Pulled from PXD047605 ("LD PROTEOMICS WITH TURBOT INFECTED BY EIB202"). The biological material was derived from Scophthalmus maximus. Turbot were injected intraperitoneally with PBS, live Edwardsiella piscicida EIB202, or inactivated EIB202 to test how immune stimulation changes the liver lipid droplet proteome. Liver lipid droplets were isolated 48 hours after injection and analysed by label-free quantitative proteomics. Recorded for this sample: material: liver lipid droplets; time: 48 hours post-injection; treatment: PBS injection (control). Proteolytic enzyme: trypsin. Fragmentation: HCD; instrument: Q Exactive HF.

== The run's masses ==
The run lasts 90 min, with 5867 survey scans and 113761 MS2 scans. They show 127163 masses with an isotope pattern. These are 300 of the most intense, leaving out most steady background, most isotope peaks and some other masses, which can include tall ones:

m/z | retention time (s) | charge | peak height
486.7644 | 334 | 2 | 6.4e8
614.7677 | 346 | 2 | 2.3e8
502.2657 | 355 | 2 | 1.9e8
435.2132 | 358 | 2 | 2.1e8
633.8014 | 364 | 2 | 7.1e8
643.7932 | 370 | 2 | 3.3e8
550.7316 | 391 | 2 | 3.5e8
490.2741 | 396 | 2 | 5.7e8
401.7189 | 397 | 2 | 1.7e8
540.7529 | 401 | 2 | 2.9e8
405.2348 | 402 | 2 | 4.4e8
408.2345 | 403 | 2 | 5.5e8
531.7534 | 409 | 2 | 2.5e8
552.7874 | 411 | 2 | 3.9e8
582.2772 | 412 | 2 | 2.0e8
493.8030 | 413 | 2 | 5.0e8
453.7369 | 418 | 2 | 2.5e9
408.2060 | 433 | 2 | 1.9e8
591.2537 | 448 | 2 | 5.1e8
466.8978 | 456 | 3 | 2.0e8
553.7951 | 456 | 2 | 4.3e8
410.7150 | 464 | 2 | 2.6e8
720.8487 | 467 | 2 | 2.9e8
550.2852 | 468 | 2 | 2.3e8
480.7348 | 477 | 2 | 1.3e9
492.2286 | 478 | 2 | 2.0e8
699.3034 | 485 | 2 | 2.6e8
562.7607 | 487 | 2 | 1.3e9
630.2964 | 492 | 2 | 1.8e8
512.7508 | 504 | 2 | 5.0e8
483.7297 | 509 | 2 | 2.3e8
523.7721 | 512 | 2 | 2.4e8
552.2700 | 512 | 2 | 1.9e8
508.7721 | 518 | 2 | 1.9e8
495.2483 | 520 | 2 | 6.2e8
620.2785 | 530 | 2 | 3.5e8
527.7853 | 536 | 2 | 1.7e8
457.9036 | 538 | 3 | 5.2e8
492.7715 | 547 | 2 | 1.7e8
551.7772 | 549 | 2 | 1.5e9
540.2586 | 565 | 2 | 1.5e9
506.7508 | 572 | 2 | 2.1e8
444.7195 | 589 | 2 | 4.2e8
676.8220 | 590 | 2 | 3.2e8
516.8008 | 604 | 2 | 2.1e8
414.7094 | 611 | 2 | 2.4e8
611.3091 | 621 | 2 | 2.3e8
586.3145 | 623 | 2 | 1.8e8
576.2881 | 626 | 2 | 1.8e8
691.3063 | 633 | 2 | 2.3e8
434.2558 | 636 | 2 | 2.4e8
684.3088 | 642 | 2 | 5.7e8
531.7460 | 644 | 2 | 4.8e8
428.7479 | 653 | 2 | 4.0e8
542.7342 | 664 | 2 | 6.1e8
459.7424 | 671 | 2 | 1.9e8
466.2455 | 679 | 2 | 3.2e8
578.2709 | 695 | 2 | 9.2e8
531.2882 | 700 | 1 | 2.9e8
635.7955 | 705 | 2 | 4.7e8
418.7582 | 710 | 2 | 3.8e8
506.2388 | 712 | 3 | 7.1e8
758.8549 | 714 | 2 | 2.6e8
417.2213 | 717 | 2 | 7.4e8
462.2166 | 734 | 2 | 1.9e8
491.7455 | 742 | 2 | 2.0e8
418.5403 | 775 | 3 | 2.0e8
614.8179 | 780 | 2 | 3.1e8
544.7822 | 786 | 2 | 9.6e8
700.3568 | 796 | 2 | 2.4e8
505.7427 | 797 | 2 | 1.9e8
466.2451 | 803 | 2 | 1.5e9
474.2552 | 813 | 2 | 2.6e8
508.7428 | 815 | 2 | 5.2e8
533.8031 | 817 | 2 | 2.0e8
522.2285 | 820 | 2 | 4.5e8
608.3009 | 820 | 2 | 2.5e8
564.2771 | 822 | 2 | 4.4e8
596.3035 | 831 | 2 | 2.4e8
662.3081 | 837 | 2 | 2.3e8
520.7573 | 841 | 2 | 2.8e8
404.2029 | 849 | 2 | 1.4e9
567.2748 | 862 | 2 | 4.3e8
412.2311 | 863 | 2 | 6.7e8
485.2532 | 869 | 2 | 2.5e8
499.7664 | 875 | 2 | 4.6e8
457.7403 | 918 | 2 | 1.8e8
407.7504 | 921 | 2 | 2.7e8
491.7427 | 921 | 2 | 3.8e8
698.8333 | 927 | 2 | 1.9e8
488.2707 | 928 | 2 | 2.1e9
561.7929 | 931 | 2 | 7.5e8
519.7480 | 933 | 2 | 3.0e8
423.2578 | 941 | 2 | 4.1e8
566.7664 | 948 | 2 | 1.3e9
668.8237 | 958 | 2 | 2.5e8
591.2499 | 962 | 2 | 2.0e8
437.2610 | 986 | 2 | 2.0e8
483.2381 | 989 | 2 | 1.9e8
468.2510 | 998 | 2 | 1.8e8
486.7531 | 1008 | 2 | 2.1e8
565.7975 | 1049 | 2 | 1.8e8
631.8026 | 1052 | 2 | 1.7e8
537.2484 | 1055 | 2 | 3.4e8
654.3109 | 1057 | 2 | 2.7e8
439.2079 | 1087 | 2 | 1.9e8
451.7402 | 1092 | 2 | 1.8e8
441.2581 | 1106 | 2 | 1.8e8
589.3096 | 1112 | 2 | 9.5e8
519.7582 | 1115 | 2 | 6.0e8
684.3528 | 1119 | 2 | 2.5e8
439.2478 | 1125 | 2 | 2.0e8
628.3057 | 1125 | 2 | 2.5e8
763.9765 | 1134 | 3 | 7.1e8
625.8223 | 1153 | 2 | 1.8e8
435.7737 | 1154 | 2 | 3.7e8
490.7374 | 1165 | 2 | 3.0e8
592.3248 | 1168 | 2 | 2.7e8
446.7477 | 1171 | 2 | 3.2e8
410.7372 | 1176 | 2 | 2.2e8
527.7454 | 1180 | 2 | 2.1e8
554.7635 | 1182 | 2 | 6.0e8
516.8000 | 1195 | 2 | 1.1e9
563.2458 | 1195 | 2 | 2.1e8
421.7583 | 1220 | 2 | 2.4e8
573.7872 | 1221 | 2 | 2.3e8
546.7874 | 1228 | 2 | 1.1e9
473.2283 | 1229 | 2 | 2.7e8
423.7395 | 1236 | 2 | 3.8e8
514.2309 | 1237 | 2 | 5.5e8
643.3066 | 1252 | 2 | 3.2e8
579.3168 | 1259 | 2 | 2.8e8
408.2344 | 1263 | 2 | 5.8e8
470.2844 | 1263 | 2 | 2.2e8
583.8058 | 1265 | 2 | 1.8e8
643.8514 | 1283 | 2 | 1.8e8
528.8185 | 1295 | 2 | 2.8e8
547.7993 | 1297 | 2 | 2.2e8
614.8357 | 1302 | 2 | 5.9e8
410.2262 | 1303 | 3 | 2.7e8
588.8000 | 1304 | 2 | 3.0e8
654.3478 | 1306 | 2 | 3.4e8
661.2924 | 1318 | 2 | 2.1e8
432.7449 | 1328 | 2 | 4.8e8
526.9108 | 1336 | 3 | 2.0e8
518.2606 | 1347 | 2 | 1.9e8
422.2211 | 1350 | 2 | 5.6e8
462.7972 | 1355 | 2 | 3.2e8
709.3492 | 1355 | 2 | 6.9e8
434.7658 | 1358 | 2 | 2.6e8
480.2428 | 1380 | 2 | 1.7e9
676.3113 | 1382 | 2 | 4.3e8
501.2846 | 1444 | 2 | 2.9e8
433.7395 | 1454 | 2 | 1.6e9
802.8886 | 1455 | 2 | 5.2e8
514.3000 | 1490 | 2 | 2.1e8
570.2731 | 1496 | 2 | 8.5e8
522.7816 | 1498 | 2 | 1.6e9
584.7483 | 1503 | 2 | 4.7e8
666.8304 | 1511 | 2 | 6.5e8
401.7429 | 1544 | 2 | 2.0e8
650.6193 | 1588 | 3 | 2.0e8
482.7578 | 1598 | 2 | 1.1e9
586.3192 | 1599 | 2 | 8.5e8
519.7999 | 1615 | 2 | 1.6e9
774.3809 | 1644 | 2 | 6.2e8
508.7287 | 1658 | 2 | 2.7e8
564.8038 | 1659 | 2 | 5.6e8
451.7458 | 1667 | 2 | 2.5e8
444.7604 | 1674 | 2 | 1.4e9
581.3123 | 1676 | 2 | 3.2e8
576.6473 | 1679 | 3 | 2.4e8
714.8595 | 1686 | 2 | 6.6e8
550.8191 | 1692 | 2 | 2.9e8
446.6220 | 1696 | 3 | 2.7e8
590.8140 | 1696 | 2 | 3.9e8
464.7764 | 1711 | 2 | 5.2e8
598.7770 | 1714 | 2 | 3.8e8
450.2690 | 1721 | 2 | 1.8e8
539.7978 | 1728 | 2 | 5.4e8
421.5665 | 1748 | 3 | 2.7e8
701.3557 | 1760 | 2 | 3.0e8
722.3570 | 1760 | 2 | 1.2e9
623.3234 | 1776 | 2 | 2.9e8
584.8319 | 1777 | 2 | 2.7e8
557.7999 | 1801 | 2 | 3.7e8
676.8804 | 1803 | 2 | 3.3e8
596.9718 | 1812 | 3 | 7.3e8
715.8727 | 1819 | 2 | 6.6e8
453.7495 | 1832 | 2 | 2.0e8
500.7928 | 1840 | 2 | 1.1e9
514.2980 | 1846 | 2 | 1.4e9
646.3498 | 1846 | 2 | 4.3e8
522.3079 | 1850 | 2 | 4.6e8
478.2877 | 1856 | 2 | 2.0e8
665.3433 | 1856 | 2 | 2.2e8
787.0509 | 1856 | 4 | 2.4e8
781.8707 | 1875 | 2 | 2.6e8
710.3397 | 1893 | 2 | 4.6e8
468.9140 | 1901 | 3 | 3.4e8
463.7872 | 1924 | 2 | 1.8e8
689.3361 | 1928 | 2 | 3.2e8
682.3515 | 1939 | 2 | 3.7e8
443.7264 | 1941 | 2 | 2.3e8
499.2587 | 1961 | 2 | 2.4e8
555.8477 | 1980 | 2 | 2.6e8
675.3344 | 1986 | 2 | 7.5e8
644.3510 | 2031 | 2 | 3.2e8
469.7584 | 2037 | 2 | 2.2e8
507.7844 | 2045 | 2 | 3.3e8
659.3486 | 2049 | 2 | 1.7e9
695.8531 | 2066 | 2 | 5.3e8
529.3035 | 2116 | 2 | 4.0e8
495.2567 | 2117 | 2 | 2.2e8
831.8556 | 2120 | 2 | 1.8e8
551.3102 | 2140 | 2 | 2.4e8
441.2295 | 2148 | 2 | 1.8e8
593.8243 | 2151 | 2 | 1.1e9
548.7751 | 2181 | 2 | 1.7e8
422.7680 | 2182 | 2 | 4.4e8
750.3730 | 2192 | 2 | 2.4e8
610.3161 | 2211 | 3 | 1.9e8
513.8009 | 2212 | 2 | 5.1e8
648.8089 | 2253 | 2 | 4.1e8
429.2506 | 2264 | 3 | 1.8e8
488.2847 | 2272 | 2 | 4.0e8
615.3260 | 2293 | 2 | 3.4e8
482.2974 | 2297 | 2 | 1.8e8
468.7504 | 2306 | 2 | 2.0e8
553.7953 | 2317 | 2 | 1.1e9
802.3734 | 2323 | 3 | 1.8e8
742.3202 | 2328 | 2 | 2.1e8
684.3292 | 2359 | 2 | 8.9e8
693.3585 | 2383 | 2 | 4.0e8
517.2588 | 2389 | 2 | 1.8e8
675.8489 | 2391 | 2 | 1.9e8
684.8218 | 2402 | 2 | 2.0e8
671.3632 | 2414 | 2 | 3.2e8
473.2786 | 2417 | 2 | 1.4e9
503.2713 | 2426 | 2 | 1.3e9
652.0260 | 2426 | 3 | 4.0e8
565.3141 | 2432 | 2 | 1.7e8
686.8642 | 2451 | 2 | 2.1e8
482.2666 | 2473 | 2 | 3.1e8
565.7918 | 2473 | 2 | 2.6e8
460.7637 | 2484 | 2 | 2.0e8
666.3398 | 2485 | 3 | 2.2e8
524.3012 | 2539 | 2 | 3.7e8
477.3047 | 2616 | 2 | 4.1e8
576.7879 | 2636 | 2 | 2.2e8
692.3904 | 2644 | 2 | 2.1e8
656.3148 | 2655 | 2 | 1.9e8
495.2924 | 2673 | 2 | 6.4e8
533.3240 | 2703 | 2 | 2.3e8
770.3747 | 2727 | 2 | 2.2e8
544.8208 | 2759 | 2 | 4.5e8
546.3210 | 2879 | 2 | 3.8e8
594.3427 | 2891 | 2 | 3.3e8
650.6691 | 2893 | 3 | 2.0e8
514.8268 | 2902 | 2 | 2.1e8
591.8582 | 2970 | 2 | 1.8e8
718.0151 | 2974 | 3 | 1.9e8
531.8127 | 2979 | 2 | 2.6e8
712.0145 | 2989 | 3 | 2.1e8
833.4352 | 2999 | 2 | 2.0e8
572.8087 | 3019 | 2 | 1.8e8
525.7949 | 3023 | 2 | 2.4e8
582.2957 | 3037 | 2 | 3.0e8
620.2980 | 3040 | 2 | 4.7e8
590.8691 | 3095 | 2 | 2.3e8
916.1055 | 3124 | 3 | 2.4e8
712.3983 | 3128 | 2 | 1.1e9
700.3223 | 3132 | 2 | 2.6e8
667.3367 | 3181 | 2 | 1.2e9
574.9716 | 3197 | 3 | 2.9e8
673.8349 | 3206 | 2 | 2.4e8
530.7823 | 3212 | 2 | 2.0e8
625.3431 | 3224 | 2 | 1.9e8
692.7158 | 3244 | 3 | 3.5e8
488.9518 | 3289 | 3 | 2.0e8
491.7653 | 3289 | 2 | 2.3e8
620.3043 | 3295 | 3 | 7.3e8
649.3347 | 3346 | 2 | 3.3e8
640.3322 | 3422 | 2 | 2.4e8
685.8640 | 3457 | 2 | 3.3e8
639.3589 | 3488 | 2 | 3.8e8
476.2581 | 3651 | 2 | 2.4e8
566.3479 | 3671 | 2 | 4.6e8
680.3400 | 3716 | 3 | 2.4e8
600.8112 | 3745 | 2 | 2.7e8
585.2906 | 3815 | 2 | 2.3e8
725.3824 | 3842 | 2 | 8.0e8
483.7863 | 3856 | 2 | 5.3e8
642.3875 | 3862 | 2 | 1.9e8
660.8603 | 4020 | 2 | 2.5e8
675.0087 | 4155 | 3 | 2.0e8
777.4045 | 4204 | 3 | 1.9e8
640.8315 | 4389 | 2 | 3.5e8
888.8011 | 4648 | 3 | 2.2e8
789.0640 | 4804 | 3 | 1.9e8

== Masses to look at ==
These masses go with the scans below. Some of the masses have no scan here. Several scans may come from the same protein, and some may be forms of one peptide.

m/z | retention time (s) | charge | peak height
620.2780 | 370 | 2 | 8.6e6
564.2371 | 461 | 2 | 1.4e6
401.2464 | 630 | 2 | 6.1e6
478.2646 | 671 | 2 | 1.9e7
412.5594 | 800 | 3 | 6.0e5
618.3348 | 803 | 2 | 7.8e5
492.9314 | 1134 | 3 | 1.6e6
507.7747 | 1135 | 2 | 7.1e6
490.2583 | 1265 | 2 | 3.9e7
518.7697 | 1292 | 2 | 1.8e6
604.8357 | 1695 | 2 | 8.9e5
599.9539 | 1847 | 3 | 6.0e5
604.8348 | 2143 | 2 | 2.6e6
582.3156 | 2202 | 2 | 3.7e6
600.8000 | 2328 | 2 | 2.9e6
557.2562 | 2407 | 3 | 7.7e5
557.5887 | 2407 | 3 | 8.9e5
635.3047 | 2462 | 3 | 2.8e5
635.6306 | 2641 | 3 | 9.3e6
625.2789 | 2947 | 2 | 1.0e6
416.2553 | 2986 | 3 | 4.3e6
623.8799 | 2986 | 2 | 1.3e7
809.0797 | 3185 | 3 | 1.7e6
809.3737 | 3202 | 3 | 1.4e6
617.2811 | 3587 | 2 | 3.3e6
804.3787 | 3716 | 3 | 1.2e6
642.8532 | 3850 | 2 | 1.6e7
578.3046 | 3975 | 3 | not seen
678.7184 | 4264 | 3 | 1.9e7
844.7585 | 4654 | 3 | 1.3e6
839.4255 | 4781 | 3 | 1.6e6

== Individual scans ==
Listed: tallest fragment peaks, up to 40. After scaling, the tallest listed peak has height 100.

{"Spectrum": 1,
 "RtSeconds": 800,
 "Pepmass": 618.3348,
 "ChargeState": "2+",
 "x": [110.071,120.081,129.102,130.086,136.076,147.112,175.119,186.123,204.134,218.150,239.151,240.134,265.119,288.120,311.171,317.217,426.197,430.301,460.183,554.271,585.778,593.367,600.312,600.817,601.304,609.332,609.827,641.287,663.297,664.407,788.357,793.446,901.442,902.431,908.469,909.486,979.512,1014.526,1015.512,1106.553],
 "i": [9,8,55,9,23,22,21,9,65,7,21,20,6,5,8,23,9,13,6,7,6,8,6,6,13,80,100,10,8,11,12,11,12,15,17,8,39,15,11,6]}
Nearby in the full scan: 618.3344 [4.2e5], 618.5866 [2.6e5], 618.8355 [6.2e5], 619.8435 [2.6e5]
Assignment: QKADEAYLIGK, 99%
Interpreted peaks: 129.102 y1-H2O, 130.086 y1-NH3, 136.076 Imm-Y, 147.112 y1, 186.123 y2-H2O, 204.134 y2, 239.151 b2-H2O, 240.134 b2-NH3, 311.171 b3-NH3, 317.217 y3, 426.197 b4-NH3, 430.301 y4, 593.367 y5, 609.332 precursor-H2O++, 609.827 precursor-NH3++, 664.407 y6, 788.357 b7-H2O, 793.446 y7, 901.442 b8-H2O, 902.431 b8-NH3, 908.469 y8, 979.512 y9, 1014.526 b9-H2O, 1015.512 b9-NH3

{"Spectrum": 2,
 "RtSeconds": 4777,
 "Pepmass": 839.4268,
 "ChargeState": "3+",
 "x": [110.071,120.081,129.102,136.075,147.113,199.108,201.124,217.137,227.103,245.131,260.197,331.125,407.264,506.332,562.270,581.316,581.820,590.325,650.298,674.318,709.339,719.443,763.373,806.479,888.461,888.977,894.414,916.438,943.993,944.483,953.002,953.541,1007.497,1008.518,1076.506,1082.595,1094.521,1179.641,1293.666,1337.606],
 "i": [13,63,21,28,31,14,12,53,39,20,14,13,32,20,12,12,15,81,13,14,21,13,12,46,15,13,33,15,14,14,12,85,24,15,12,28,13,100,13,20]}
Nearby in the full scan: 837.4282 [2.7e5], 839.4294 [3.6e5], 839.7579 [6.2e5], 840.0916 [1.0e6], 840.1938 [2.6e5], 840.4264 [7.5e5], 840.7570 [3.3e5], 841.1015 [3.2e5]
Assignment: MIGPYFGQLSENPEFSNVVFLK, 99%
Interpreted peaks: 120.081 Imm-F, 129.102 y1-H2O, 136.075 Imm-Y, 147.113 y1, 199.108 int PE-CO, 201.124 int LS, 217.137 a2, 227.103 int PE, 245.131 b2, 260.197 y2, 331.125 int SEN, 407.264 y3, 506.332 y4, 562.270 b5, 581.316 y10-H2O++, 581.820 y10-NH3++, 590.325 y10++, 709.339 b6, 719.443 y6, 806.479 y7, 894.414 b8, 953.541 y8, 1007.497 b9, 1076.506 b10-H2O, 1082.595 y9, 1094.521 b10, 1179.641 y10, 1293.666 y11, 1337.606 b12

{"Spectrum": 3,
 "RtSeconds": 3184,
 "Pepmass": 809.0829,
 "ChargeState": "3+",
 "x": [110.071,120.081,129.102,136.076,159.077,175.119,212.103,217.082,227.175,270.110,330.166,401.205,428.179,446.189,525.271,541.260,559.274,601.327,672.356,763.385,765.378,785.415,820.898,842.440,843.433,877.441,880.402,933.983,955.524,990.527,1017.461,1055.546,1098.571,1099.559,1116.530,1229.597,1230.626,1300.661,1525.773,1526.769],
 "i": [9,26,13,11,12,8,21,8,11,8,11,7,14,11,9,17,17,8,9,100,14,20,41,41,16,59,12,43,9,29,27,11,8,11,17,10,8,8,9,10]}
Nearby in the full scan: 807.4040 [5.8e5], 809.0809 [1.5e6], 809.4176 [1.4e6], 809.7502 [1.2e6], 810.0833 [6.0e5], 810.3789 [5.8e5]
Assignment: ASASELIIDPQALVHDSQTSSQK, 99%
Interpreted peaks: 110.071 Imm-H, 129.102 y1-H2O, 159.077 b2, 212.103 b3-H2O, 217.082 int SE, 227.175 int LI, 330.166 int SEL, 401.205 int ASEL, 428.179 b5-H2O, 446.189 b5, 541.260 b6-H2O, 559.274 b6, 672.356 b7, 763.385 y14++, 765.378 y7, 820.898 y15++, 877.441 y16++, 880.402 y8, 933.983 y17++, 990.527 y18++, 1017.461 y9, 1098.571 y20++, 1116.530 y10, 1300.661 y12, 1525.773 y14, 1526.769 y14 isotope
Probable co-eluting peptide: ADFAQAC[+57.0215]ADAGVM[+15.9949]FIGPSPETVR (3+, m/z 809.37): 175.119 y1, 601.327 y5, 785.415 y7, 842.440 y8, 955.524 y9

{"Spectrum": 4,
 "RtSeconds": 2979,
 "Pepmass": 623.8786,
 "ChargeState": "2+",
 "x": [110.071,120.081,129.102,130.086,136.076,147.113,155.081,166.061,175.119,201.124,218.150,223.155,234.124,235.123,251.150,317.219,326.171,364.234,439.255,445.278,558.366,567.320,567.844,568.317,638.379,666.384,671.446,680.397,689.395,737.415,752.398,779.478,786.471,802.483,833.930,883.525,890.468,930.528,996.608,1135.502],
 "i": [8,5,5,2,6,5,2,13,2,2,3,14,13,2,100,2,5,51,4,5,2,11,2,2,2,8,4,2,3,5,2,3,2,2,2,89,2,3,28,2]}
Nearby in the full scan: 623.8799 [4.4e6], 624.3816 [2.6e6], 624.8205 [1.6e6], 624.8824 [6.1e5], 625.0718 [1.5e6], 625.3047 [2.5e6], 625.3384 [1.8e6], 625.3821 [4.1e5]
Assignment: LHIPDIIQVAK, 99%
Interpreted peaks: 110.071 Imm-H, 129.102 y1-H2O, 130.086 y1-NH3, 147.113 y1, 201.124 y2-NH3, 218.150 y2, 223.155 a2, 251.150 b2, 317.219 y3, 326.171 int IPD, 364.234 b3, 439.255 int IPDI, 445.278 y4, 558.366 y5, 666.384 int PDIIQV, 671.446 y6, 689.395 b6, 786.471 y7, 802.483 b7, 883.525 y8, 996.608 y9

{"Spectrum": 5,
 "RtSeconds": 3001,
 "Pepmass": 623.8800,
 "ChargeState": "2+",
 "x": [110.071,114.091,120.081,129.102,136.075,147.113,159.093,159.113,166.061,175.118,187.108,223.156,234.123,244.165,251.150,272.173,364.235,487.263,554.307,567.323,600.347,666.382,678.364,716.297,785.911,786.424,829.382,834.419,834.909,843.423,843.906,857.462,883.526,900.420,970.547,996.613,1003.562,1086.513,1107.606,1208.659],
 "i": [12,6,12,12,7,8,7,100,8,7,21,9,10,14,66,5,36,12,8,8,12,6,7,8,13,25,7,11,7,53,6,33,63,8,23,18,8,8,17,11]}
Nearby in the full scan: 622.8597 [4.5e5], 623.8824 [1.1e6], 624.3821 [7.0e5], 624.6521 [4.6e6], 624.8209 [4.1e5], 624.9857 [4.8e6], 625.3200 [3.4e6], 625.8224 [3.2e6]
Same precursor as scan 4 and at about the same time. Shared peaks include that scan's b2, b3, y1, y8 and y9.
Assignment: LHIPDIIQVAK, 60% / other, 40%
Interpreted peaks: 110.071 Imm-H, 129.102 y1-H2O, 147.113 y1, 223.156 a2, 251.150 b2, 364.235 b3, 666.382 int PDIIQV, 883.526 y8, 996.613 y9

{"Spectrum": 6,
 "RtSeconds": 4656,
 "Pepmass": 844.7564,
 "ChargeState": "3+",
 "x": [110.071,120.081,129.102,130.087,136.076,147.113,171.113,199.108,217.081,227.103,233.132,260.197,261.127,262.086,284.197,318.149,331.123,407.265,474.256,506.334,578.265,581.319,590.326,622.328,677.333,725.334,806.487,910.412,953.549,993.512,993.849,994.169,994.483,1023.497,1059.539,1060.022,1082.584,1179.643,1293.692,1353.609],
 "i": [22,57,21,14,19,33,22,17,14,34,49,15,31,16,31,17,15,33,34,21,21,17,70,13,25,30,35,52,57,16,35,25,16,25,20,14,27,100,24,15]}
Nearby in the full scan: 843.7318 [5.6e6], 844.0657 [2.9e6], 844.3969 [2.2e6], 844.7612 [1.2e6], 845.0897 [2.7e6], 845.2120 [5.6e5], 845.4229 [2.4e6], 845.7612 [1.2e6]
Against scan 2, the neutral mass is about 15.99 Da heavier. Recurring here: scan 2's y3, y4, y7, y8, y9, y10, y10++ and y11. Shifted by that mass: scan 2's b2 to 261.127, b5 to 578.265, b6 to 725.334, b8 to 910.412, b9 to 1023.497.
Assignment: M[+15.9949]IGPYFGQLSENPEFSNVVFLK, 99%
Interpreted peaks: 120.081 Imm-F, 129.102 y1-H2O, 130.087 y1-NH3, 136.076 Imm-Y, 147.113 y1, 171.113 int IG, 199.108 int PE-CO, 217.081 int SE, 227.103 int PE, 233.132 a2, 260.197 y2, 261.127 b2, 318.149 b3, 331.123 int SEN, 407.265 y3, 506.334 y4, 578.265 b5, 581.319 y10-H2O++, 590.326 y10++, 725.334 b6, 806.487 y7, 910.412 b8, 953.549 y8, 1023.497 b9, 1059.539 y18++, 1082.584 y9, 1179.643 y10, 1293.692 y11, 1353.609 b12

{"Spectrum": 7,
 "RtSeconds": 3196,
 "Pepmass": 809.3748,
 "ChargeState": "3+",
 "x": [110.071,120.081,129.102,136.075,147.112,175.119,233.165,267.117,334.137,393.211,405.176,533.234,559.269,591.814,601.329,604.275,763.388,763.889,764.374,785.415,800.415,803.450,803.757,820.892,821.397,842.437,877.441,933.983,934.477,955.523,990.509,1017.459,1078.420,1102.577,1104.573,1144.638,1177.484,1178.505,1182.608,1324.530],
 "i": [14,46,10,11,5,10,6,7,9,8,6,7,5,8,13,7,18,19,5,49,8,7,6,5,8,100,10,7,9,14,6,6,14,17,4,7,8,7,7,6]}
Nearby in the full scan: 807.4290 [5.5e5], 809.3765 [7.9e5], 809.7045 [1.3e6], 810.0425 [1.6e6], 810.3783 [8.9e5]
Assignment: ADFAQAC[+57.0215]ADAGVM[+15.9949]FIGPSPETVR, 99%
Interpreted peaks: 120.081 Imm-F, 175.119 y1, 334.137 b3, 393.211 y7++, 405.176 b4, 533.234 b5, 601.329 y5, 604.275 b6, 785.415 y7, 842.437 y8, 955.523 y9, 1078.420 b11, 1102.577 y10, 1177.484 b12, 1324.530 b13

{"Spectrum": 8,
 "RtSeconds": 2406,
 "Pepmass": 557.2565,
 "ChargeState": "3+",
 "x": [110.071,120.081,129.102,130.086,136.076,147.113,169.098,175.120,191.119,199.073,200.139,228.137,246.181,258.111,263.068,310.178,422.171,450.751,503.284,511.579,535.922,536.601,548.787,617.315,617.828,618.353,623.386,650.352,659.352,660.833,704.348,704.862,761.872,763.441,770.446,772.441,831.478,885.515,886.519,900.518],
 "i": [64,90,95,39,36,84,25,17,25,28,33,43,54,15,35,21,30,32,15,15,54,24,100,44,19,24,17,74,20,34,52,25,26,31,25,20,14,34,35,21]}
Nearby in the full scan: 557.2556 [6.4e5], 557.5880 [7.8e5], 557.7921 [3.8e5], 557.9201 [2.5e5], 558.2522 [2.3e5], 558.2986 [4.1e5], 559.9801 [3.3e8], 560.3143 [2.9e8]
Assignment: M[+15.9949]DSSGFEHIFAGEVK, 99%
Interpreted peaks: 110.071 Imm-H, 120.081 Imm-F, 129.102 y1-H2O, 130.086 y1-NH3, 147.113 y1, 199.073 b2-CH4SO, 246.181 y2, 263.068 b2, 450.751 y8++, 503.284 y5, 535.922 precursor-CH4SO+++, 617.315 y11++, 650.352 y6, 660.833 y12++, 704.348 y13++, 763.441 y7

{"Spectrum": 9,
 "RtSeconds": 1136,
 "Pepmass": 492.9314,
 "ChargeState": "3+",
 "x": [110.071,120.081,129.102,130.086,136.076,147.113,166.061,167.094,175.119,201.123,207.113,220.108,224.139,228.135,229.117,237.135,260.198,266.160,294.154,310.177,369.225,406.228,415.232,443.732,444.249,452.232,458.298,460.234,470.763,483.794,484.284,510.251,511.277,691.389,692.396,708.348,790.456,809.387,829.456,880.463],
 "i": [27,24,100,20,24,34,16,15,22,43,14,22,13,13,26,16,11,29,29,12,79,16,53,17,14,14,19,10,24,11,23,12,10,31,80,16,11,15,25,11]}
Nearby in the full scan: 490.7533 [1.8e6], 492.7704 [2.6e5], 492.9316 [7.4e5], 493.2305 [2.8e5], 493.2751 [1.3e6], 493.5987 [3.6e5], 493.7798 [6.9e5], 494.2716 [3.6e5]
Assignment: VEVQLVTHSDPPR, 99%
Interpreted peaks: 110.071 Imm-H, 175.119 y1, 201.123 a2, 229.117 b2, 310.177 b3-H2O, 369.225 y3, 511.277 y9++, 708.348 y6, 809.387 y7

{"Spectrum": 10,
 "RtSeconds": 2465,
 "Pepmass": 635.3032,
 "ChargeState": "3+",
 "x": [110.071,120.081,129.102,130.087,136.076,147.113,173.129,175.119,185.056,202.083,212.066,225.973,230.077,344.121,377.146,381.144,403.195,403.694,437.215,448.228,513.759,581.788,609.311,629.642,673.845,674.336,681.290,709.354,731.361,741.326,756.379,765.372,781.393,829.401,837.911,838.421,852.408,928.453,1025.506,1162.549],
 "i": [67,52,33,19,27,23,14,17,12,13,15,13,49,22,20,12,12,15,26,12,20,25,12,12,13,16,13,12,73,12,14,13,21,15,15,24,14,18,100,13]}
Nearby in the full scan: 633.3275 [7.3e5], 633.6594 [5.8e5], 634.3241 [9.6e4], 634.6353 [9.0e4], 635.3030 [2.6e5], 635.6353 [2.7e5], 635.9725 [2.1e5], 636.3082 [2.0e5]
Assignment: DNNVDAIHPGYGFLSER, 99%
Interpreted peaks: 110.071 Imm-H, 120.081 Imm-F, 136.076 Imm-Y, 175.119 y1, 202.083 a2, 212.066 b2-H2O, 230.077 b2, 344.121 b3, 437.215 int DAIH, 581.788 y10++, 673.845 y12++, 731.361 y13++, 829.401 y15-NH3++, 837.911 y15++, 928.453 y8, 1025.506 y9

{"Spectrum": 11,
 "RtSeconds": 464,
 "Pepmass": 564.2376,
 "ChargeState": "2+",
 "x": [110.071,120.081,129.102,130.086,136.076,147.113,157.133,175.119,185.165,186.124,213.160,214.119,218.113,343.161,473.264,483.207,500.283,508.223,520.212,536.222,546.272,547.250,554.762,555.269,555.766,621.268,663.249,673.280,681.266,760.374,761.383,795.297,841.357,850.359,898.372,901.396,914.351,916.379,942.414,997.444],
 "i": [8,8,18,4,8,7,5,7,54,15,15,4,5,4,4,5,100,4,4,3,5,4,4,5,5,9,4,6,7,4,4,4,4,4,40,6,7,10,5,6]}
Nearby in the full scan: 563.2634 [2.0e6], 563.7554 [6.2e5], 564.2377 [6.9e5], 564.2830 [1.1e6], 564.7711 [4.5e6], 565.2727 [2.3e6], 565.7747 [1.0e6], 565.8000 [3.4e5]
Assignment: NVENM[+15.9949]DDFK, 30% / other, 70%
Interpreted peaks: 120.081 Imm-F, 129.102 y1-H2O, 130.086 y1-NH3, 147.113 y1, 186.124 a2, 214.119 b2, 343.161 b3, 850.359 y7-CH4SO, 914.351 y7

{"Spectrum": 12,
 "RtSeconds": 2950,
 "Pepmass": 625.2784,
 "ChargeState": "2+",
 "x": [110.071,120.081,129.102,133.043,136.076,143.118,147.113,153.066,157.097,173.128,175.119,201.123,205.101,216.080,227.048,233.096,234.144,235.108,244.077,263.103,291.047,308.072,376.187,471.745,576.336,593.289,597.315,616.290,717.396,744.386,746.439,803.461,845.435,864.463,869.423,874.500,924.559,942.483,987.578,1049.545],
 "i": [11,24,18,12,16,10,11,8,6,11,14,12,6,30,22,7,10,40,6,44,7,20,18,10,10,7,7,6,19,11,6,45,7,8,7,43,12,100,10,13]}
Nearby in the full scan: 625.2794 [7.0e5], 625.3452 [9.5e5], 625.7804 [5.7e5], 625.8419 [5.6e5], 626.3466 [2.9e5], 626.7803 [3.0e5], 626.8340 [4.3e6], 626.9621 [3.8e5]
Assignment: C[+57.0215]M[+15.9949]PTFQFFR, 99%
Interpreted peaks: 120.081 Imm-F, 133.043 a1, 175.119 y1, 244.077 b2-CH4SO, 308.072 b2, 471.745 y7++, 597.315 y4, 744.386 y5, 845.435 y6, 942.483 y7

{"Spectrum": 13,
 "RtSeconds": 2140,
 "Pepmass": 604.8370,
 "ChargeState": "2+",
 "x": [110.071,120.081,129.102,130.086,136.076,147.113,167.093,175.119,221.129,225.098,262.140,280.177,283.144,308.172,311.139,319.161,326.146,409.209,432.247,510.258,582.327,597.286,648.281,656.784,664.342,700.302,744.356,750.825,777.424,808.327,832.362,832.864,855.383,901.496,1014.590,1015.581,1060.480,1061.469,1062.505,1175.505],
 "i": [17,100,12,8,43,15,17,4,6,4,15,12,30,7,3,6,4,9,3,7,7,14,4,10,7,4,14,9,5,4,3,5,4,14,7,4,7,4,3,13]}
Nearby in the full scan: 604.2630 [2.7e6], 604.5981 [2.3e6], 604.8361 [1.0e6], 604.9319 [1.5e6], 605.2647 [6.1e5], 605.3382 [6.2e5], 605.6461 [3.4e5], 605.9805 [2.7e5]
Assignment: [+57.0215]-HIEVQILGDK, 65% / H[+57.0215]IEVQILGDK, 25%
The fragments leave the site open.
Interpreted peaks for the first candidate: 110.071 Imm-H, 129.102 y1-H2O, 130.086 y1-NH3, 147.113 y1, 167.093 a1, 262.140 y2, 280.177 a2, 308.172 b2, 319.161 y3, 432.247 y4, 664.342 b5, 777.424 b6, 901.496 y8, 1014.590 y9

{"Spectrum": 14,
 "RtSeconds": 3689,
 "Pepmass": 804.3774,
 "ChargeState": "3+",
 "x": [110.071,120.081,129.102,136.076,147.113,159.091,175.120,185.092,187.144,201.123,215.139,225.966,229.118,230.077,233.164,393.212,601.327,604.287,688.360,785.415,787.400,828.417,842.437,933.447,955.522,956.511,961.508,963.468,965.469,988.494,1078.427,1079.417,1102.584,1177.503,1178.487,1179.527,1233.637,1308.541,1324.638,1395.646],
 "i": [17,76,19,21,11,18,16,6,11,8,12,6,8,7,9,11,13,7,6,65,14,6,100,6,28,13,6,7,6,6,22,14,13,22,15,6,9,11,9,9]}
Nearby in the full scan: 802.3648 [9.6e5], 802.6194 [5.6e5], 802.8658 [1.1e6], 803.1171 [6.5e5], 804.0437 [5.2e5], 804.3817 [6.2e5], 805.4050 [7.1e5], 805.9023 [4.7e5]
Assignment: ADFAQAC[+57.0215]ADAGVMFIGPSPETVR isolated at M+1, 90%
Interpreted peaks: 120.081 Imm-F, 175.120 y1, 185.092 int PS, 201.123 int TV, 393.212 y7++, 601.327 y5, 688.360 y6, 785.415 y7, 842.437 y8, 955.522 y9, 1078.427 b11, 1102.584 y10, 1177.503 b12, 1233.637 y11, 1308.541 b13

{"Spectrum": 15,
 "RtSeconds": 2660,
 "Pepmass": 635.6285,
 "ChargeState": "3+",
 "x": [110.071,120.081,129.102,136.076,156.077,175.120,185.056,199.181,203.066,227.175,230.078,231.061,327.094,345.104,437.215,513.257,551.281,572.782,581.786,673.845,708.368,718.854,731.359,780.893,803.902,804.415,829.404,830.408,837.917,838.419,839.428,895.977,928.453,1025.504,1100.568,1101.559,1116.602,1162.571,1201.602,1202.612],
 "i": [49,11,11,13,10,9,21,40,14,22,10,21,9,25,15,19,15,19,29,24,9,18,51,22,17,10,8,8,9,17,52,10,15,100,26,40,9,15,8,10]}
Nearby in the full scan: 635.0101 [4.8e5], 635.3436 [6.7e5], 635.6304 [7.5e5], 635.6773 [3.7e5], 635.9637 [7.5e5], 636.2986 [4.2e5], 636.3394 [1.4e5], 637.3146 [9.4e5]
Relative to scan 10, the neutral mass is about 0.98 Da heavier. Recurring here: that scan's y1, y8, y9, y10++, y12++, y13++ and y15++. Shifted by that mass: scan 10's b3 to 345.104.
Assignment: DN[+0.9840]NVDAIHPGYGFLSER, 75% / DNN[+0.9840]VDAIHPGYGFLSER, 20%
The fragments leave the site open.
Interpreted peaks for the first candidate: 110.071 Imm-H, 120.081 Imm-F, 136.076 Imm-Y, 175.120 y1, 203.066 a2, 230.078 int N[+0.9840]N, 231.061 b2, 327.094 b3-H2O, 345.104 b3, 437.215 int DAIH, 513.257 y9++, 572.782 y10-H2O++, 581.786 y10++, 673.845 y12++, 708.368 y6, 731.359 y13++, 780.893 y14++, 829.404 y15-NH3++, 837.917 y15++, 838.419 y15++ isotope, 928.453 y8, 1025.504 y9, 1162.571 y10

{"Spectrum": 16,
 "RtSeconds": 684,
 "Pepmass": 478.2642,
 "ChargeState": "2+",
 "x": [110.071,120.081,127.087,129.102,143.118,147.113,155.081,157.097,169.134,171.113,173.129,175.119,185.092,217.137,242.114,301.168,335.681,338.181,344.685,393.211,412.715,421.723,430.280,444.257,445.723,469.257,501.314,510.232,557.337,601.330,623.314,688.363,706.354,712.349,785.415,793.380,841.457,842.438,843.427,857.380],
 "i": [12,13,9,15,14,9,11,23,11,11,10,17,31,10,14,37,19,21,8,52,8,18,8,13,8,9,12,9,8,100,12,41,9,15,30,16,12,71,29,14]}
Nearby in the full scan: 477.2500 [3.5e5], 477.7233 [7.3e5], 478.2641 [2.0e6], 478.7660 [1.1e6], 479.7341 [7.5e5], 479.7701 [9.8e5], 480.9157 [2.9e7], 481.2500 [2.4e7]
Relative to scan 7, the neutral mass is about 1470.59 Da lighter. Recurring here: that scan's y1, y5, y7, y7++ and y8.
Assignment: IGPSPETVR, 99%
Interpreted peaks: 127.087 int GP-CO, 143.118 a2, 155.081 int GP, 157.097 int PS-CO, 171.113 b2, 175.119 y1, 185.092 int PS, 242.114 int GPS, 301.168 y5++, 335.681 y6-H2O++, 344.685 y6++, 393.211 y7++, 412.715 y8-H2O++, 421.723 y8++, 469.257 precursor-H2O++, 601.330 y5, 688.363 y6, 785.415 y7, 842.438 y8

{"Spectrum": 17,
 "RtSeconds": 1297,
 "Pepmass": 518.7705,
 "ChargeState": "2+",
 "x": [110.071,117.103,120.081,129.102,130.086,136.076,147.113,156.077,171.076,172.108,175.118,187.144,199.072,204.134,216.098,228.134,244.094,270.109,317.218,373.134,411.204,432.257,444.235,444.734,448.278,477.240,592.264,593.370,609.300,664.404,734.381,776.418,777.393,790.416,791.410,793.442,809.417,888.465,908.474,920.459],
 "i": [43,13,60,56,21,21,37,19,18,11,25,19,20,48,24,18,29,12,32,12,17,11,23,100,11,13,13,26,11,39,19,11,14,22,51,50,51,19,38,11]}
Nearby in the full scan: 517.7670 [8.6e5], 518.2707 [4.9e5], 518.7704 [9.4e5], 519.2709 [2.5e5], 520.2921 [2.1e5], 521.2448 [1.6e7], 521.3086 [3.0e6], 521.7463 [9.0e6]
Relative to scan 1, this peptide measures about 199.13 Da lighter. The peaks in common include that scan's y1, y2, y3, y5, y6, y7 and y8.
Assignment: [+57.0215]-ADEAYLIGK, 85% / other, 15%
Interpreted peaks: 129.102 y1-H2O, 130.086 y1-NH3, 136.076 Imm-Y, 147.113 y1, 204.134 y2, 216.098 a2, 244.094 b2, 317.218 y3, 373.134 b3, 593.370 y5, 664.404 y6, 776.418 y7-NH3, 793.442 y7, 908.474 y8

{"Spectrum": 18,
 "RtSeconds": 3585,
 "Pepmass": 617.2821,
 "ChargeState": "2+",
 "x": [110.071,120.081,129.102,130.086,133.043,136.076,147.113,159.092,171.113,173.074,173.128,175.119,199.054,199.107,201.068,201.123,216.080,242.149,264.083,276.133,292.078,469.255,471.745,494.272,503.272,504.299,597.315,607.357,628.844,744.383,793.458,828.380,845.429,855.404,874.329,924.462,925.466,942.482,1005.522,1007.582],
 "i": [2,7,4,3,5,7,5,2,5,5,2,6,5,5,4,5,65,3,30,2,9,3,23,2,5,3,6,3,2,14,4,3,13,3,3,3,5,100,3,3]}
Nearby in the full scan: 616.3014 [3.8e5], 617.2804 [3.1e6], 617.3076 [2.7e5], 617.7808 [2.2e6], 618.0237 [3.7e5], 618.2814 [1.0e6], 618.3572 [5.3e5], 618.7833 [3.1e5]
Relative to scan 12, the neutral mass is about 15.99 Da lighter. Shared peaks include scan 12's y1, y4, y5, y6, y7 and y7++. Shifted by that mass: that scan's b2 to 292.078.
Assignment: C[+57.0215]MPTFQFFR, 99%
Interpreted peaks: 120.081 Imm-F, 133.043 a1, 171.113 int PT-CO, 175.119 y1, 199.107 int PT, 264.083 a2, 276.133 int FQ, 292.078 b2, 469.255 y3, 471.745 y7++, 597.315 y4, 744.383 y5, 845.429 y6, 942.482 y7

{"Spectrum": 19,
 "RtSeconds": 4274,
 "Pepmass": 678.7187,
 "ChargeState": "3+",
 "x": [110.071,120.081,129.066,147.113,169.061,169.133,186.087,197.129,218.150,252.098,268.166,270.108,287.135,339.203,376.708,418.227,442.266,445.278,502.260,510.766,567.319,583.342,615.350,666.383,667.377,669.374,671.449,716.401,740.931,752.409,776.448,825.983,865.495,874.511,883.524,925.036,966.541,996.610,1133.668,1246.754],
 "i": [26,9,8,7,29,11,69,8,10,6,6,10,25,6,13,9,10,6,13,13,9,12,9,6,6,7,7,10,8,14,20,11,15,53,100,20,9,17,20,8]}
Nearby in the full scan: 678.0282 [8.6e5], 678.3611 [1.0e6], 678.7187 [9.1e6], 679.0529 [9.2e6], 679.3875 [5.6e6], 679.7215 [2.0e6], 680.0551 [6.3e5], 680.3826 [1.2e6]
Compared with scan 4, the neutral mass is about 787.39 Da heavier. Shared peaks include scan 4's y1, y2, y4, y6, y8 and y9.
Assignment: GQTPVAAYLHIPDIIQVAK, 99%
Interpreted peaks: 110.071 Imm-H, 147.113 y1, 169.061 b2-NH3, 169.133 int PV-CO, 186.087 b2, 197.129 int PV, 218.150 y2, 268.166 int PVA, 270.108 b3-NH3, 287.135 b3, 339.203 int PVAA, 442.266 y8++, 445.278 y4, 510.766 b10-H2O++, 583.342 y16+++, 615.350 int PVAAYL, 666.383 int PDIIQV, 671.449 y6, 740.931 y13++, 776.448 y14++, 825.983 y15++, 874.511 y16++, 883.524 y8, 925.036 y17++, 996.610 y9, 1133.668 y10, 1246.754 y11

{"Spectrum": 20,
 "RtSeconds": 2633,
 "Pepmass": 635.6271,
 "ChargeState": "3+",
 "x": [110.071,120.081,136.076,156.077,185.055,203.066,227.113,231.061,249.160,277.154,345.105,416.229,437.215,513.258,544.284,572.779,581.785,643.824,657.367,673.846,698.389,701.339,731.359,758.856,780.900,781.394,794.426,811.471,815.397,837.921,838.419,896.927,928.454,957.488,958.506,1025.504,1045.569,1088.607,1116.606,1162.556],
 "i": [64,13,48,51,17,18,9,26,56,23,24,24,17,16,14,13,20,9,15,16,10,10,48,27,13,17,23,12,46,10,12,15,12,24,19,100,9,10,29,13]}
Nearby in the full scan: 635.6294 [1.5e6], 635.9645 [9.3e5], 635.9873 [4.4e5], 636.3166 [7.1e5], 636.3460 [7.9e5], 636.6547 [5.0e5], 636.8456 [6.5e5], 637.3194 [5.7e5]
Relative to scan 10, the neutral mass is about 0.97 Da heavier. Recurring here: scan 10's y8, y9, y10++, y12++, y13++ and y15++.
Assignment: DN[+0.9840]NVDAIHPGYGFLSER, 85% / other, 15%
Interpreted peaks: 110.071 Imm-H, 120.081 Imm-F, 136.076 Imm-Y, 203.066 a2, 231.061 b2, 345.105 b3, 437.215 int DAIH, 513.258 y9++, 572.779 y10-H2O++, 581.785 y10++, 673.846 y12++, 731.359 y13++, 780.900 y14++, 837.921 y15++, 838.419 y15++ isotope, 928.454 y8, 1025.504 y9, 1162.556 y10

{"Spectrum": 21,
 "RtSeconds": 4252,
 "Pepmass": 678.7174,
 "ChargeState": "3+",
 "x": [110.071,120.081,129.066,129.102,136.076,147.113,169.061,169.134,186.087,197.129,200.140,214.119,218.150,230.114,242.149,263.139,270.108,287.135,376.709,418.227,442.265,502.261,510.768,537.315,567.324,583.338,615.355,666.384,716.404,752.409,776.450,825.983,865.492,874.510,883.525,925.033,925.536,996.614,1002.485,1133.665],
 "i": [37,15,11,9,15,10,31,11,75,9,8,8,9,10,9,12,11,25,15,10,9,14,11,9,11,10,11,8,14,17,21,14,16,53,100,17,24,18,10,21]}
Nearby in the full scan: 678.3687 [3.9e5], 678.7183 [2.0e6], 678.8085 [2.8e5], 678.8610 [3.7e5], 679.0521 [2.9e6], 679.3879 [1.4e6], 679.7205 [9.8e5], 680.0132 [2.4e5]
The same precursor as scan 19 and at about the same time. Shared peaks include that scan's y8++, y9, y10, y14++, y15++, y16++, y16+++ and y17++.
Assignment: GQTPVAAYLHIPDIIQVAK, 99%
Interpreted peaks: 110.071 Imm-H, 129.102 y1-H2O, 136.076 Imm-Y, 147.113 y1, 169.061 b2-NH3, 169.134 int PV-CO, 186.087 b2, 197.129 int PV, 200.140 y2-H2O, 218.150 y2, 230.114 int QT, 242.149 int IQ, 270.108 b3-NH3, 287.135 b3, 442.265 y8++, 510.768 b10-H2O++, 583.338 y16+++, 615.355 int PVAAYL, 666.384 int PDIIQV, 776.450 y14++, 825.983 y15++, 874.510 y16++, 883.525 y8, 925.033 y17++, 925.536 y17++ isotope, 996.614 y9, 1133.665 y10

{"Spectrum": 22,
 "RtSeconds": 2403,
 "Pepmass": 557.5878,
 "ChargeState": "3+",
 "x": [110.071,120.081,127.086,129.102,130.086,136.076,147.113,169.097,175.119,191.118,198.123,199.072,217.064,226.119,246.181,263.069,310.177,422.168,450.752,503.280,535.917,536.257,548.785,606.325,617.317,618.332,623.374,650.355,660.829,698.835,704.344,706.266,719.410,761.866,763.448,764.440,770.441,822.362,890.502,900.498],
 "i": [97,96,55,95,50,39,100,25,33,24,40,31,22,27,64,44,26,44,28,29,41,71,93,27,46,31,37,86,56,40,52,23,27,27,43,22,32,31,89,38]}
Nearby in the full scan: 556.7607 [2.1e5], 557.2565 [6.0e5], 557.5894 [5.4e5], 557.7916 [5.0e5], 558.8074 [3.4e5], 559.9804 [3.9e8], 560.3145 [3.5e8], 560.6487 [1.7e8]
Assignment: M[+15.9949]DSSGFEHIFAGEVK isolated at M+1, 99%
Interpreted peaks: 110.071 Imm-H, 120.081 Imm-F, 129.102 y1-H2O, 130.086 y1-NH3, 147.113 y1, 199.072 b2-CH4SO, 246.181 y2, 263.069 b2, 450.752 y8++, 503.280 y5, 617.317 y11++, 650.355 y6, 660.829 y12++, 704.344 y13++, 706.266 b7-CH4SO, 761.866 y14++, 763.448 y7, 900.498 y8

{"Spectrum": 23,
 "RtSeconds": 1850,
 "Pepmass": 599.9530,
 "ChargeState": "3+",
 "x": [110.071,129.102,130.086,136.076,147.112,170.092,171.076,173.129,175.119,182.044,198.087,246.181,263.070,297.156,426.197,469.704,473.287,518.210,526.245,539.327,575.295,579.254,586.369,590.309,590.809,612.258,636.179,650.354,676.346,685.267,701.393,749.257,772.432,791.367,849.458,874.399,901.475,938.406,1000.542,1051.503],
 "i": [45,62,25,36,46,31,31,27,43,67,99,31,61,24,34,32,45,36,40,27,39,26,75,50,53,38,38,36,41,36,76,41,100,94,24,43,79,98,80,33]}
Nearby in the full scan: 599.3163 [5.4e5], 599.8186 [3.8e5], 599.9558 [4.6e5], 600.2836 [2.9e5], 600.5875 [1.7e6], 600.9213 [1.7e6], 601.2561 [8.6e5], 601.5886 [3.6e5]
Compared with scan 8, this peptide measures about 128.09 Da heavier. The peaks in common include scan 8's y1, y2 and y6.
Assignment: KM[+15.9949]DSSGFEHIFAGEVK, 85% / other, 15%
Interpreted peaks: 110.071 Imm-H, 129.102 y1-H2O, 130.086 y1-NH3, 147.112 y1, 246.181 y2, 518.210 b9++, 650.354 y6
Probable co-eluting peptide: DM[+15.9949]EEDIIM[+15.9949]DTSGHFK (3+, m/z 600.59): 263.070 b2, 575.295 y5, 636.179 b5, 791.367 y7, 938.406 y8

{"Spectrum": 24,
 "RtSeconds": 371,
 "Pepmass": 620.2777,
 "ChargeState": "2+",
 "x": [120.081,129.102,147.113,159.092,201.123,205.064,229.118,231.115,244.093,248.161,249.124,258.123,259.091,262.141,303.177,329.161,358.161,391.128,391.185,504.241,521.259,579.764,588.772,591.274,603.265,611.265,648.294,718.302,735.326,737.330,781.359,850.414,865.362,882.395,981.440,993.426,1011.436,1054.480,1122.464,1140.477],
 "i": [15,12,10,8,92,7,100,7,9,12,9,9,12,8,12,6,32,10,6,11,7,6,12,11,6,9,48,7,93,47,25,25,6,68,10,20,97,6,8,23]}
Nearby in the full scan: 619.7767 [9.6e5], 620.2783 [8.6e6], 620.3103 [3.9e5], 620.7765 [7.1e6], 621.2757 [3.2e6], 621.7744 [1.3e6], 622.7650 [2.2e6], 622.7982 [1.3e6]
Assignment: VEEFSGSNQDK, 99%
Interpreted peaks: 120.081 Imm-F, 129.102 y1-H2O, 147.113 y1, 201.123 a2, 229.118 b2, 259.091 int EE, 262.141 y2, 358.161 b3, 504.241 y4, 591.274 y5, 648.294 y6, 718.302 b7-H2O, 735.326 y7, 865.362 y8-NH3, 882.395 y8, 993.426 y9-H2O, 1011.436 y9, 1122.464 y10-H2O, 1140.477 y10
Probable co-eluting peptide: ADGM[+15.9949]ISEASDTK (2+, m/z 620.77): 244.093 b3, 248.161 y2, 391.128 b4, 521.259 y5, 737.330 y7, 850.414 y8

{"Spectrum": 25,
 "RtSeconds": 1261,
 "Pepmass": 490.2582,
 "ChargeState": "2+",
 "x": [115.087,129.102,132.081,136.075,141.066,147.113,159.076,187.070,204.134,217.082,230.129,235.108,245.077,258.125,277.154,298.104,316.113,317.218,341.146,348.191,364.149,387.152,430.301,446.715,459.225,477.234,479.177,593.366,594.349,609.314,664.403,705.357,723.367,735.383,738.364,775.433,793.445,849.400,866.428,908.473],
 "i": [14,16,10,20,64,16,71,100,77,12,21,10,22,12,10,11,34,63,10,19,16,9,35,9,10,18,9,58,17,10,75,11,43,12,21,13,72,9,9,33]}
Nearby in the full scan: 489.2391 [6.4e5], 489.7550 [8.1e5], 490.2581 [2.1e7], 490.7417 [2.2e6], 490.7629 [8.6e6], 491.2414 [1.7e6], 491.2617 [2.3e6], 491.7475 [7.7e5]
Compared with scan 17, this peptide measures about 57.02 Da lighter. Shared peaks include scan 17's y1, y2, y3, y5, y6, y7 and y8. Moved by the same mass: that scan's b2 to 187.070, b3 to 316.113.
Assignment: ADEAYLIGK, 99%
Interpreted peaks: 129.102 y1-H2O, 136.075 Imm-Y, 147.113 y1, 159.076 a2, 187.070 b2, 204.134 y2, 217.082 int DE-CO, 235.108 int AY, 245.077 int DE, 277.154 int YL, 298.104 b3-H2O, 316.113 b3, 317.218 y3, 348.191 int AYL, 364.149 int EAY, 387.152 b4, 430.301 y4, 477.234 int EAYL, 479.177 int DEAY, 593.366 y5, 664.403 y6, 775.433 y7-H2O, 793.445 y7, 908.473 y8

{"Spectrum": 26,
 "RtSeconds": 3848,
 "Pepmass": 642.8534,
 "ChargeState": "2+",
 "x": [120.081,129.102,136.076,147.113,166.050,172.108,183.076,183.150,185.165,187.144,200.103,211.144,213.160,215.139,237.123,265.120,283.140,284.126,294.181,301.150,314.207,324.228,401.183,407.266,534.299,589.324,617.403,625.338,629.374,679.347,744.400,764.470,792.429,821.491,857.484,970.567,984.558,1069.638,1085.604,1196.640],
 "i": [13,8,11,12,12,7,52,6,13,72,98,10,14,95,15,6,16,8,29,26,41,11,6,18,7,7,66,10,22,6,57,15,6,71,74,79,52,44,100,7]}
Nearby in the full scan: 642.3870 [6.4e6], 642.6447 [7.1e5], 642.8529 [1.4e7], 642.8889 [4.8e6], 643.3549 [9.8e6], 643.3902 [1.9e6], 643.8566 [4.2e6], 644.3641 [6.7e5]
Assignment: AQTYGFPIIFK, 99%
Interpreted peaks: 120.081 Imm-F, 129.102 y1-H2O, 136.076 Imm-Y, 147.113 y1, 172.108 a2, 183.076 b2-NH3, 183.150 int PI-CO, 200.103 b2, 211.144 int PI, 237.123 int TY-CO, 265.120 int TY, 283.140 b3-H2O, 284.126 b3-NH3, 294.181 y2, 301.150 b3, 324.228 int PII, 407.266 y3, 534.299 y9-H2O++, 617.403 y5, 764.470 y6, 821.491 y7, 984.558 y8, 1085.604 y9, 1196.640 y10-NH3

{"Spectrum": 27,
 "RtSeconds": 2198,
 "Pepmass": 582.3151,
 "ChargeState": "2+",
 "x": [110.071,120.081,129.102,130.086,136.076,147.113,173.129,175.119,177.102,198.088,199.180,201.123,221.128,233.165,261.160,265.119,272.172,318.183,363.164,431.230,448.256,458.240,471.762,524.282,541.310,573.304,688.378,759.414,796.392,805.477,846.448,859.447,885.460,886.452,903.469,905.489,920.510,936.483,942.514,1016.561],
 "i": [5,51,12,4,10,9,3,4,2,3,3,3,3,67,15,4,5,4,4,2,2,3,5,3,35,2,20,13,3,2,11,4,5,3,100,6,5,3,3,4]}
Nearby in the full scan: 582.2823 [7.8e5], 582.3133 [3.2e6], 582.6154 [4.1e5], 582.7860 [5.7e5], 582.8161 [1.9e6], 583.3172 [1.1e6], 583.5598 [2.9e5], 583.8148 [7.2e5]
Assignment: FIGSAFPATPR, 99%
Interpreted peaks: 120.081 Imm-F, 175.119 y1, 233.165 a2, 261.160 b2, 272.172 y2, 318.183 b3, 363.164 int GSAF, 458.240 b5-H2O, 524.282 y5-NH3, 541.310 y5, 573.304 precursor-H2O++, 688.378 y6, 759.414 y7, 846.448 y8, 885.460 y9-H2O, 903.469 y9, 1016.561 y10

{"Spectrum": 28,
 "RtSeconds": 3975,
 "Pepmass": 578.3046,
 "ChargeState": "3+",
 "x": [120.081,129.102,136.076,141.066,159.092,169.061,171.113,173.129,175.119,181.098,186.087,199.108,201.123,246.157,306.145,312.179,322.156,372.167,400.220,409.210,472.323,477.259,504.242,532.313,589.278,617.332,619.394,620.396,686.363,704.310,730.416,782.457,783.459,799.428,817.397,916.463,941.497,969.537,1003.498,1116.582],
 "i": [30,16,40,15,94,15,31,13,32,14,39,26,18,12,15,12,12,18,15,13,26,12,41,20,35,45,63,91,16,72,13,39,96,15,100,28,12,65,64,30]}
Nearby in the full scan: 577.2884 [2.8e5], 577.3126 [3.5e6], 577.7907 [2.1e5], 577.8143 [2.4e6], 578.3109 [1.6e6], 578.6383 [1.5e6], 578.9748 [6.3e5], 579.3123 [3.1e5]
Assignment: PTYAALLSVLDNYHR, 99%
Interpreted peaks: 136.076 Imm-Y, 171.113 a2, 173.129 int LS-CO, 175.119 y1, 181.098 b2-H2O, 199.108 b2, 201.123 int LS, 306.145 int YAA, 312.179 y2, 504.242 b5, 589.278 y4, 617.332 b6, 704.310 y5, 730.416 b7, 799.428 b8-H2O, 817.397 y6, 916.463 y7, 1003.498 y8, 1116.582 y9

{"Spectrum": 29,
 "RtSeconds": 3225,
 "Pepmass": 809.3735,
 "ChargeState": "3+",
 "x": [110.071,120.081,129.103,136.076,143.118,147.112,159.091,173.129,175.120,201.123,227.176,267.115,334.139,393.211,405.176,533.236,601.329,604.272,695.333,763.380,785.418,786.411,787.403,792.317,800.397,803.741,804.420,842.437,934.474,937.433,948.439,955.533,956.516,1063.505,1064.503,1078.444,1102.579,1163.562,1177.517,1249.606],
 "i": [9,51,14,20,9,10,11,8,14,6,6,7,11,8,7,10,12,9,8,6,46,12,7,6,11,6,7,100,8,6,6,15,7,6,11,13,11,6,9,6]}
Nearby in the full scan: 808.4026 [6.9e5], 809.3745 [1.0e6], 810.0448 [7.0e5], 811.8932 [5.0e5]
Same precursor as scan 7 and at about the same time. Recurring here: that scan's b11, y1, y5, y7, y7++, y8, y9 and y10.
Assignment: ADFAQAC[+57.0215]ADAGVM[+15.9949]FIGPSPETVR, 99%
Interpreted peaks: 120.081 Imm-F, 173.129 int TV-CO, 175.120 y1, 201.123 int TV, 334.139 b3, 393.211 y7++, 405.176 b4, 533.236 b5, 601.329 y5, 604.272 b6, 785.418 y7, 787.403 y15-H2O++, 842.437 y8, 955.533 y9, 1078.444 b11, 1102.579 y10, 1177.517 b12, 1249.606 y11

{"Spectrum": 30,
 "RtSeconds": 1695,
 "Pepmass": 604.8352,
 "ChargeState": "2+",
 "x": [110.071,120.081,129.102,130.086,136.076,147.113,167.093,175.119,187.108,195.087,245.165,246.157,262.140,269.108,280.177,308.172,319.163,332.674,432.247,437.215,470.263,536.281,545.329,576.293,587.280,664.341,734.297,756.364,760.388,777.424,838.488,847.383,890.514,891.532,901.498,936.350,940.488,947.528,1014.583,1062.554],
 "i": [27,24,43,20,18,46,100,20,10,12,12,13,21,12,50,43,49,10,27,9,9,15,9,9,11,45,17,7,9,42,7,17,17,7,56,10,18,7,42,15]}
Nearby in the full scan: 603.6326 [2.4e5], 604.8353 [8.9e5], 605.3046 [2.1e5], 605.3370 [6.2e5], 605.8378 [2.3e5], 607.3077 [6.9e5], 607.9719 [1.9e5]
Assignment: H[+57.0215]IEVQILGDK, 75% / [+57.0215]-HIEVQILGDK, 15%
The fragments leave the site open.
Interpreted peaks for the first candidate: 110.071 Imm-H, 129.102 y1-H2O, 130.086 y1-NH3, 147.113 y1, 167.093 a1, 262.140 y2, 280.177 a2, 308.172 b2, 319.163 y3, 332.674 b5++, 432.247 y4, 437.215 b3, 470.263 int IEVQ, 536.281 b4, 545.329 y5, 664.341 b5, 777.424 b6, 890.514 b7, 901.498 y8, 947.528 b8, 1014.583 y9, 1062.554 b9

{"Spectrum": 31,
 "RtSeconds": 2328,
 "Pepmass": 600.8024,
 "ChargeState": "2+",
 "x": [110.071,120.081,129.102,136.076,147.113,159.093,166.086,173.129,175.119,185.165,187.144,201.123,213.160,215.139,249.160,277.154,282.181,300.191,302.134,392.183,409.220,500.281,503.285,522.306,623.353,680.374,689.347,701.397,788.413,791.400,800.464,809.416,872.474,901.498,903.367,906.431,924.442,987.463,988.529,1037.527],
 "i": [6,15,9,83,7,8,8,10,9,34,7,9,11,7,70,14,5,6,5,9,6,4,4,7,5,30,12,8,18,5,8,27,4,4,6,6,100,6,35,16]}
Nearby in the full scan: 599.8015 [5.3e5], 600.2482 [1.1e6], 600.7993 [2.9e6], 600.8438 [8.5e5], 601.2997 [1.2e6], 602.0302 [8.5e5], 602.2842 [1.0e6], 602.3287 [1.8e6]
Assignment: YLDEGTLFSR, 99%
Interpreted peaks: 120.081 Imm-F, 136.076 Imm-Y, 175.119 y1, 187.144 int TL-CO, 215.139 int TL, 249.160 a2, 277.154 b2, 392.183 b3, 409.220 y3, 522.306 y4, 623.353 y5, 680.374 y6, 791.400 y7-H2O, 809.416 y7, 906.431 y8-H2O, 924.442 y8, 1037.527 y9

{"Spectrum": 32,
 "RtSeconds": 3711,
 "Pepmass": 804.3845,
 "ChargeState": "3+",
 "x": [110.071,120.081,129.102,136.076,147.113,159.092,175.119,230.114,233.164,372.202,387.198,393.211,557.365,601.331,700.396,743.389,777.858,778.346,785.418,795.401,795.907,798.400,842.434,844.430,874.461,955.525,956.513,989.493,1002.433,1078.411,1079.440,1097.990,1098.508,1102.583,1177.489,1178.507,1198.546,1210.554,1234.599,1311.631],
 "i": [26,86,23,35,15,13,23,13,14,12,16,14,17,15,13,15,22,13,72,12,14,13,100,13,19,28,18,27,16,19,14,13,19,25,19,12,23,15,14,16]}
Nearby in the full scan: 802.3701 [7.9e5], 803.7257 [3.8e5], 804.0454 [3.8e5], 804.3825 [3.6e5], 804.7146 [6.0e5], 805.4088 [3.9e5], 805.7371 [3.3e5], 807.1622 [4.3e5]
Assignment: ADFAQAC[+57.0215]ADAGVMFIGPSPETVR isolated at M+1, 90%
Interpreted peaks: 120.081 Imm-F, 175.119 y1, 393.211 y7++, 601.331 y5, 785.418 y7, 842.434 y8, 955.525 y9, 1078.411 b11, 1102.583 y10, 1177.489 b12

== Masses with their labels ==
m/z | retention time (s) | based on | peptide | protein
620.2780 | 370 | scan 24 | VEEFSGSNQDK | Thioredoxin (A0A2U9B178)
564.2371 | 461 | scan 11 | NVENM[+15.9949]DDFK (only a guess) | Thioredoxin (A0A2U9B178), if the peptide is right
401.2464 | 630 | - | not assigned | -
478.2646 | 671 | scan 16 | IGPSPETVR | pcxb
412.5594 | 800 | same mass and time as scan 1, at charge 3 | QKADEAYLIGK | pcxb
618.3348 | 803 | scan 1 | QKADEAYLIGK | pcxb
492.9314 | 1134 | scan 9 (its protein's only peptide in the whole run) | VEVQLVTHSDPPR | RHD domain-containing protein (A0A6A4S5T0) (rests on one peptide)
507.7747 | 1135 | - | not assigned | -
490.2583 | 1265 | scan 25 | ADEAYLIGK | pcxb
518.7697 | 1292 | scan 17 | [+57.0215]-ADEAYLIGK | pcxb
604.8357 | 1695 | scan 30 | H[+57.0215]IEVQILGDK (site uncertain) | pcxb
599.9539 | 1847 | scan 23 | KM[+15.9949]DSSGFEHIFAGEVK | endou
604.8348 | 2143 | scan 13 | [+57.0215]-HIEVQILGDK (site uncertain) | pcxb
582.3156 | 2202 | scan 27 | FIGSAFPATPR | endou
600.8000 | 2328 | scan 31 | YLDEGTLFSR | endou
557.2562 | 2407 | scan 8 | M[+15.9949]DSSGFEHIFAGEVK | endou
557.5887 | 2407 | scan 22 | M[+15.9949]DSSGFEHIFAGEVK isolated at M+1 | endou
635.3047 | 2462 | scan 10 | DNNVDAIHPGYGFLSER | pcxb
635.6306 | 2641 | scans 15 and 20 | DN[+0.9840]NVDAIHPGYGFLSER | pcxb
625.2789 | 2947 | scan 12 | C[+57.0215]M[+15.9949]PTFQFFR | Thioredoxin (A0A2U9B178)
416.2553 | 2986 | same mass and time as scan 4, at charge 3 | LHIPDIIQVAK | pcxb
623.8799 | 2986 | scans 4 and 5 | LHIPDIIQVAK | pcxb
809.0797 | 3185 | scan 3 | ASASELIIDPQALVHDSQTSSQK | endou
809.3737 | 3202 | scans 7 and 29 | ADFAQAC[+57.0215]ADAGVM[+15.9949]FIGPSPETVR | pcxb
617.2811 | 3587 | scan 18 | C[+57.0215]MPTFQFFR | Thioredoxin (A0A2U9B178)
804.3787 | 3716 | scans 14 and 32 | ADFAQAC[+57.0215]ADAGVMFIGPSPETVR isolated at M+1 | pcxb
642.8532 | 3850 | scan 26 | AQTYGFPIIFK | pcxb
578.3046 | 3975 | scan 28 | PTYAALLSVLDNYHR | endou
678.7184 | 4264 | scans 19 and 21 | GQTPVAAYLHIPDIIQVAK | pcxb
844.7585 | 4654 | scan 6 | M[+15.9949]IGPYFGQLSENPEFSNVVFLK | Thioredoxin (A0A2U9B178)
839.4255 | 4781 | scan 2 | MIGPYFGQLSENPEFSNVVFLK | Thioredoxin (A0A2U9B178)

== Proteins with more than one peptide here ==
- Scans 1, 4, 7, 10, 13, 14, 15, 16, 17, 19, 20, 21, 25, 26, 29, 30 and 32: 9 peptides of Pyruvate carboxylase (pcxb, A0A8D3E401). These scans cover residues 89-158, 195-205 and 255-264 of its 1190 residues. Scan 5 may belong here too.
- Scans 2, 6, 12, 18 and 24: 3 peptides of Thioredoxin (LOC118287915, A0A2U9B178). These scans cover residues 37-58, 75-83 and 88-98 of its 107 residues. Scan 11 may belong here too.
- Scans 3, 8, 22, 23, 27, 28 and 31: 6 peptides of Uridylate-specific endoribonuclease (endou, A0A2U9BGM7). These scans cover residues 134-156, 166-190, 257-272 and 380-390 of its 391 residues.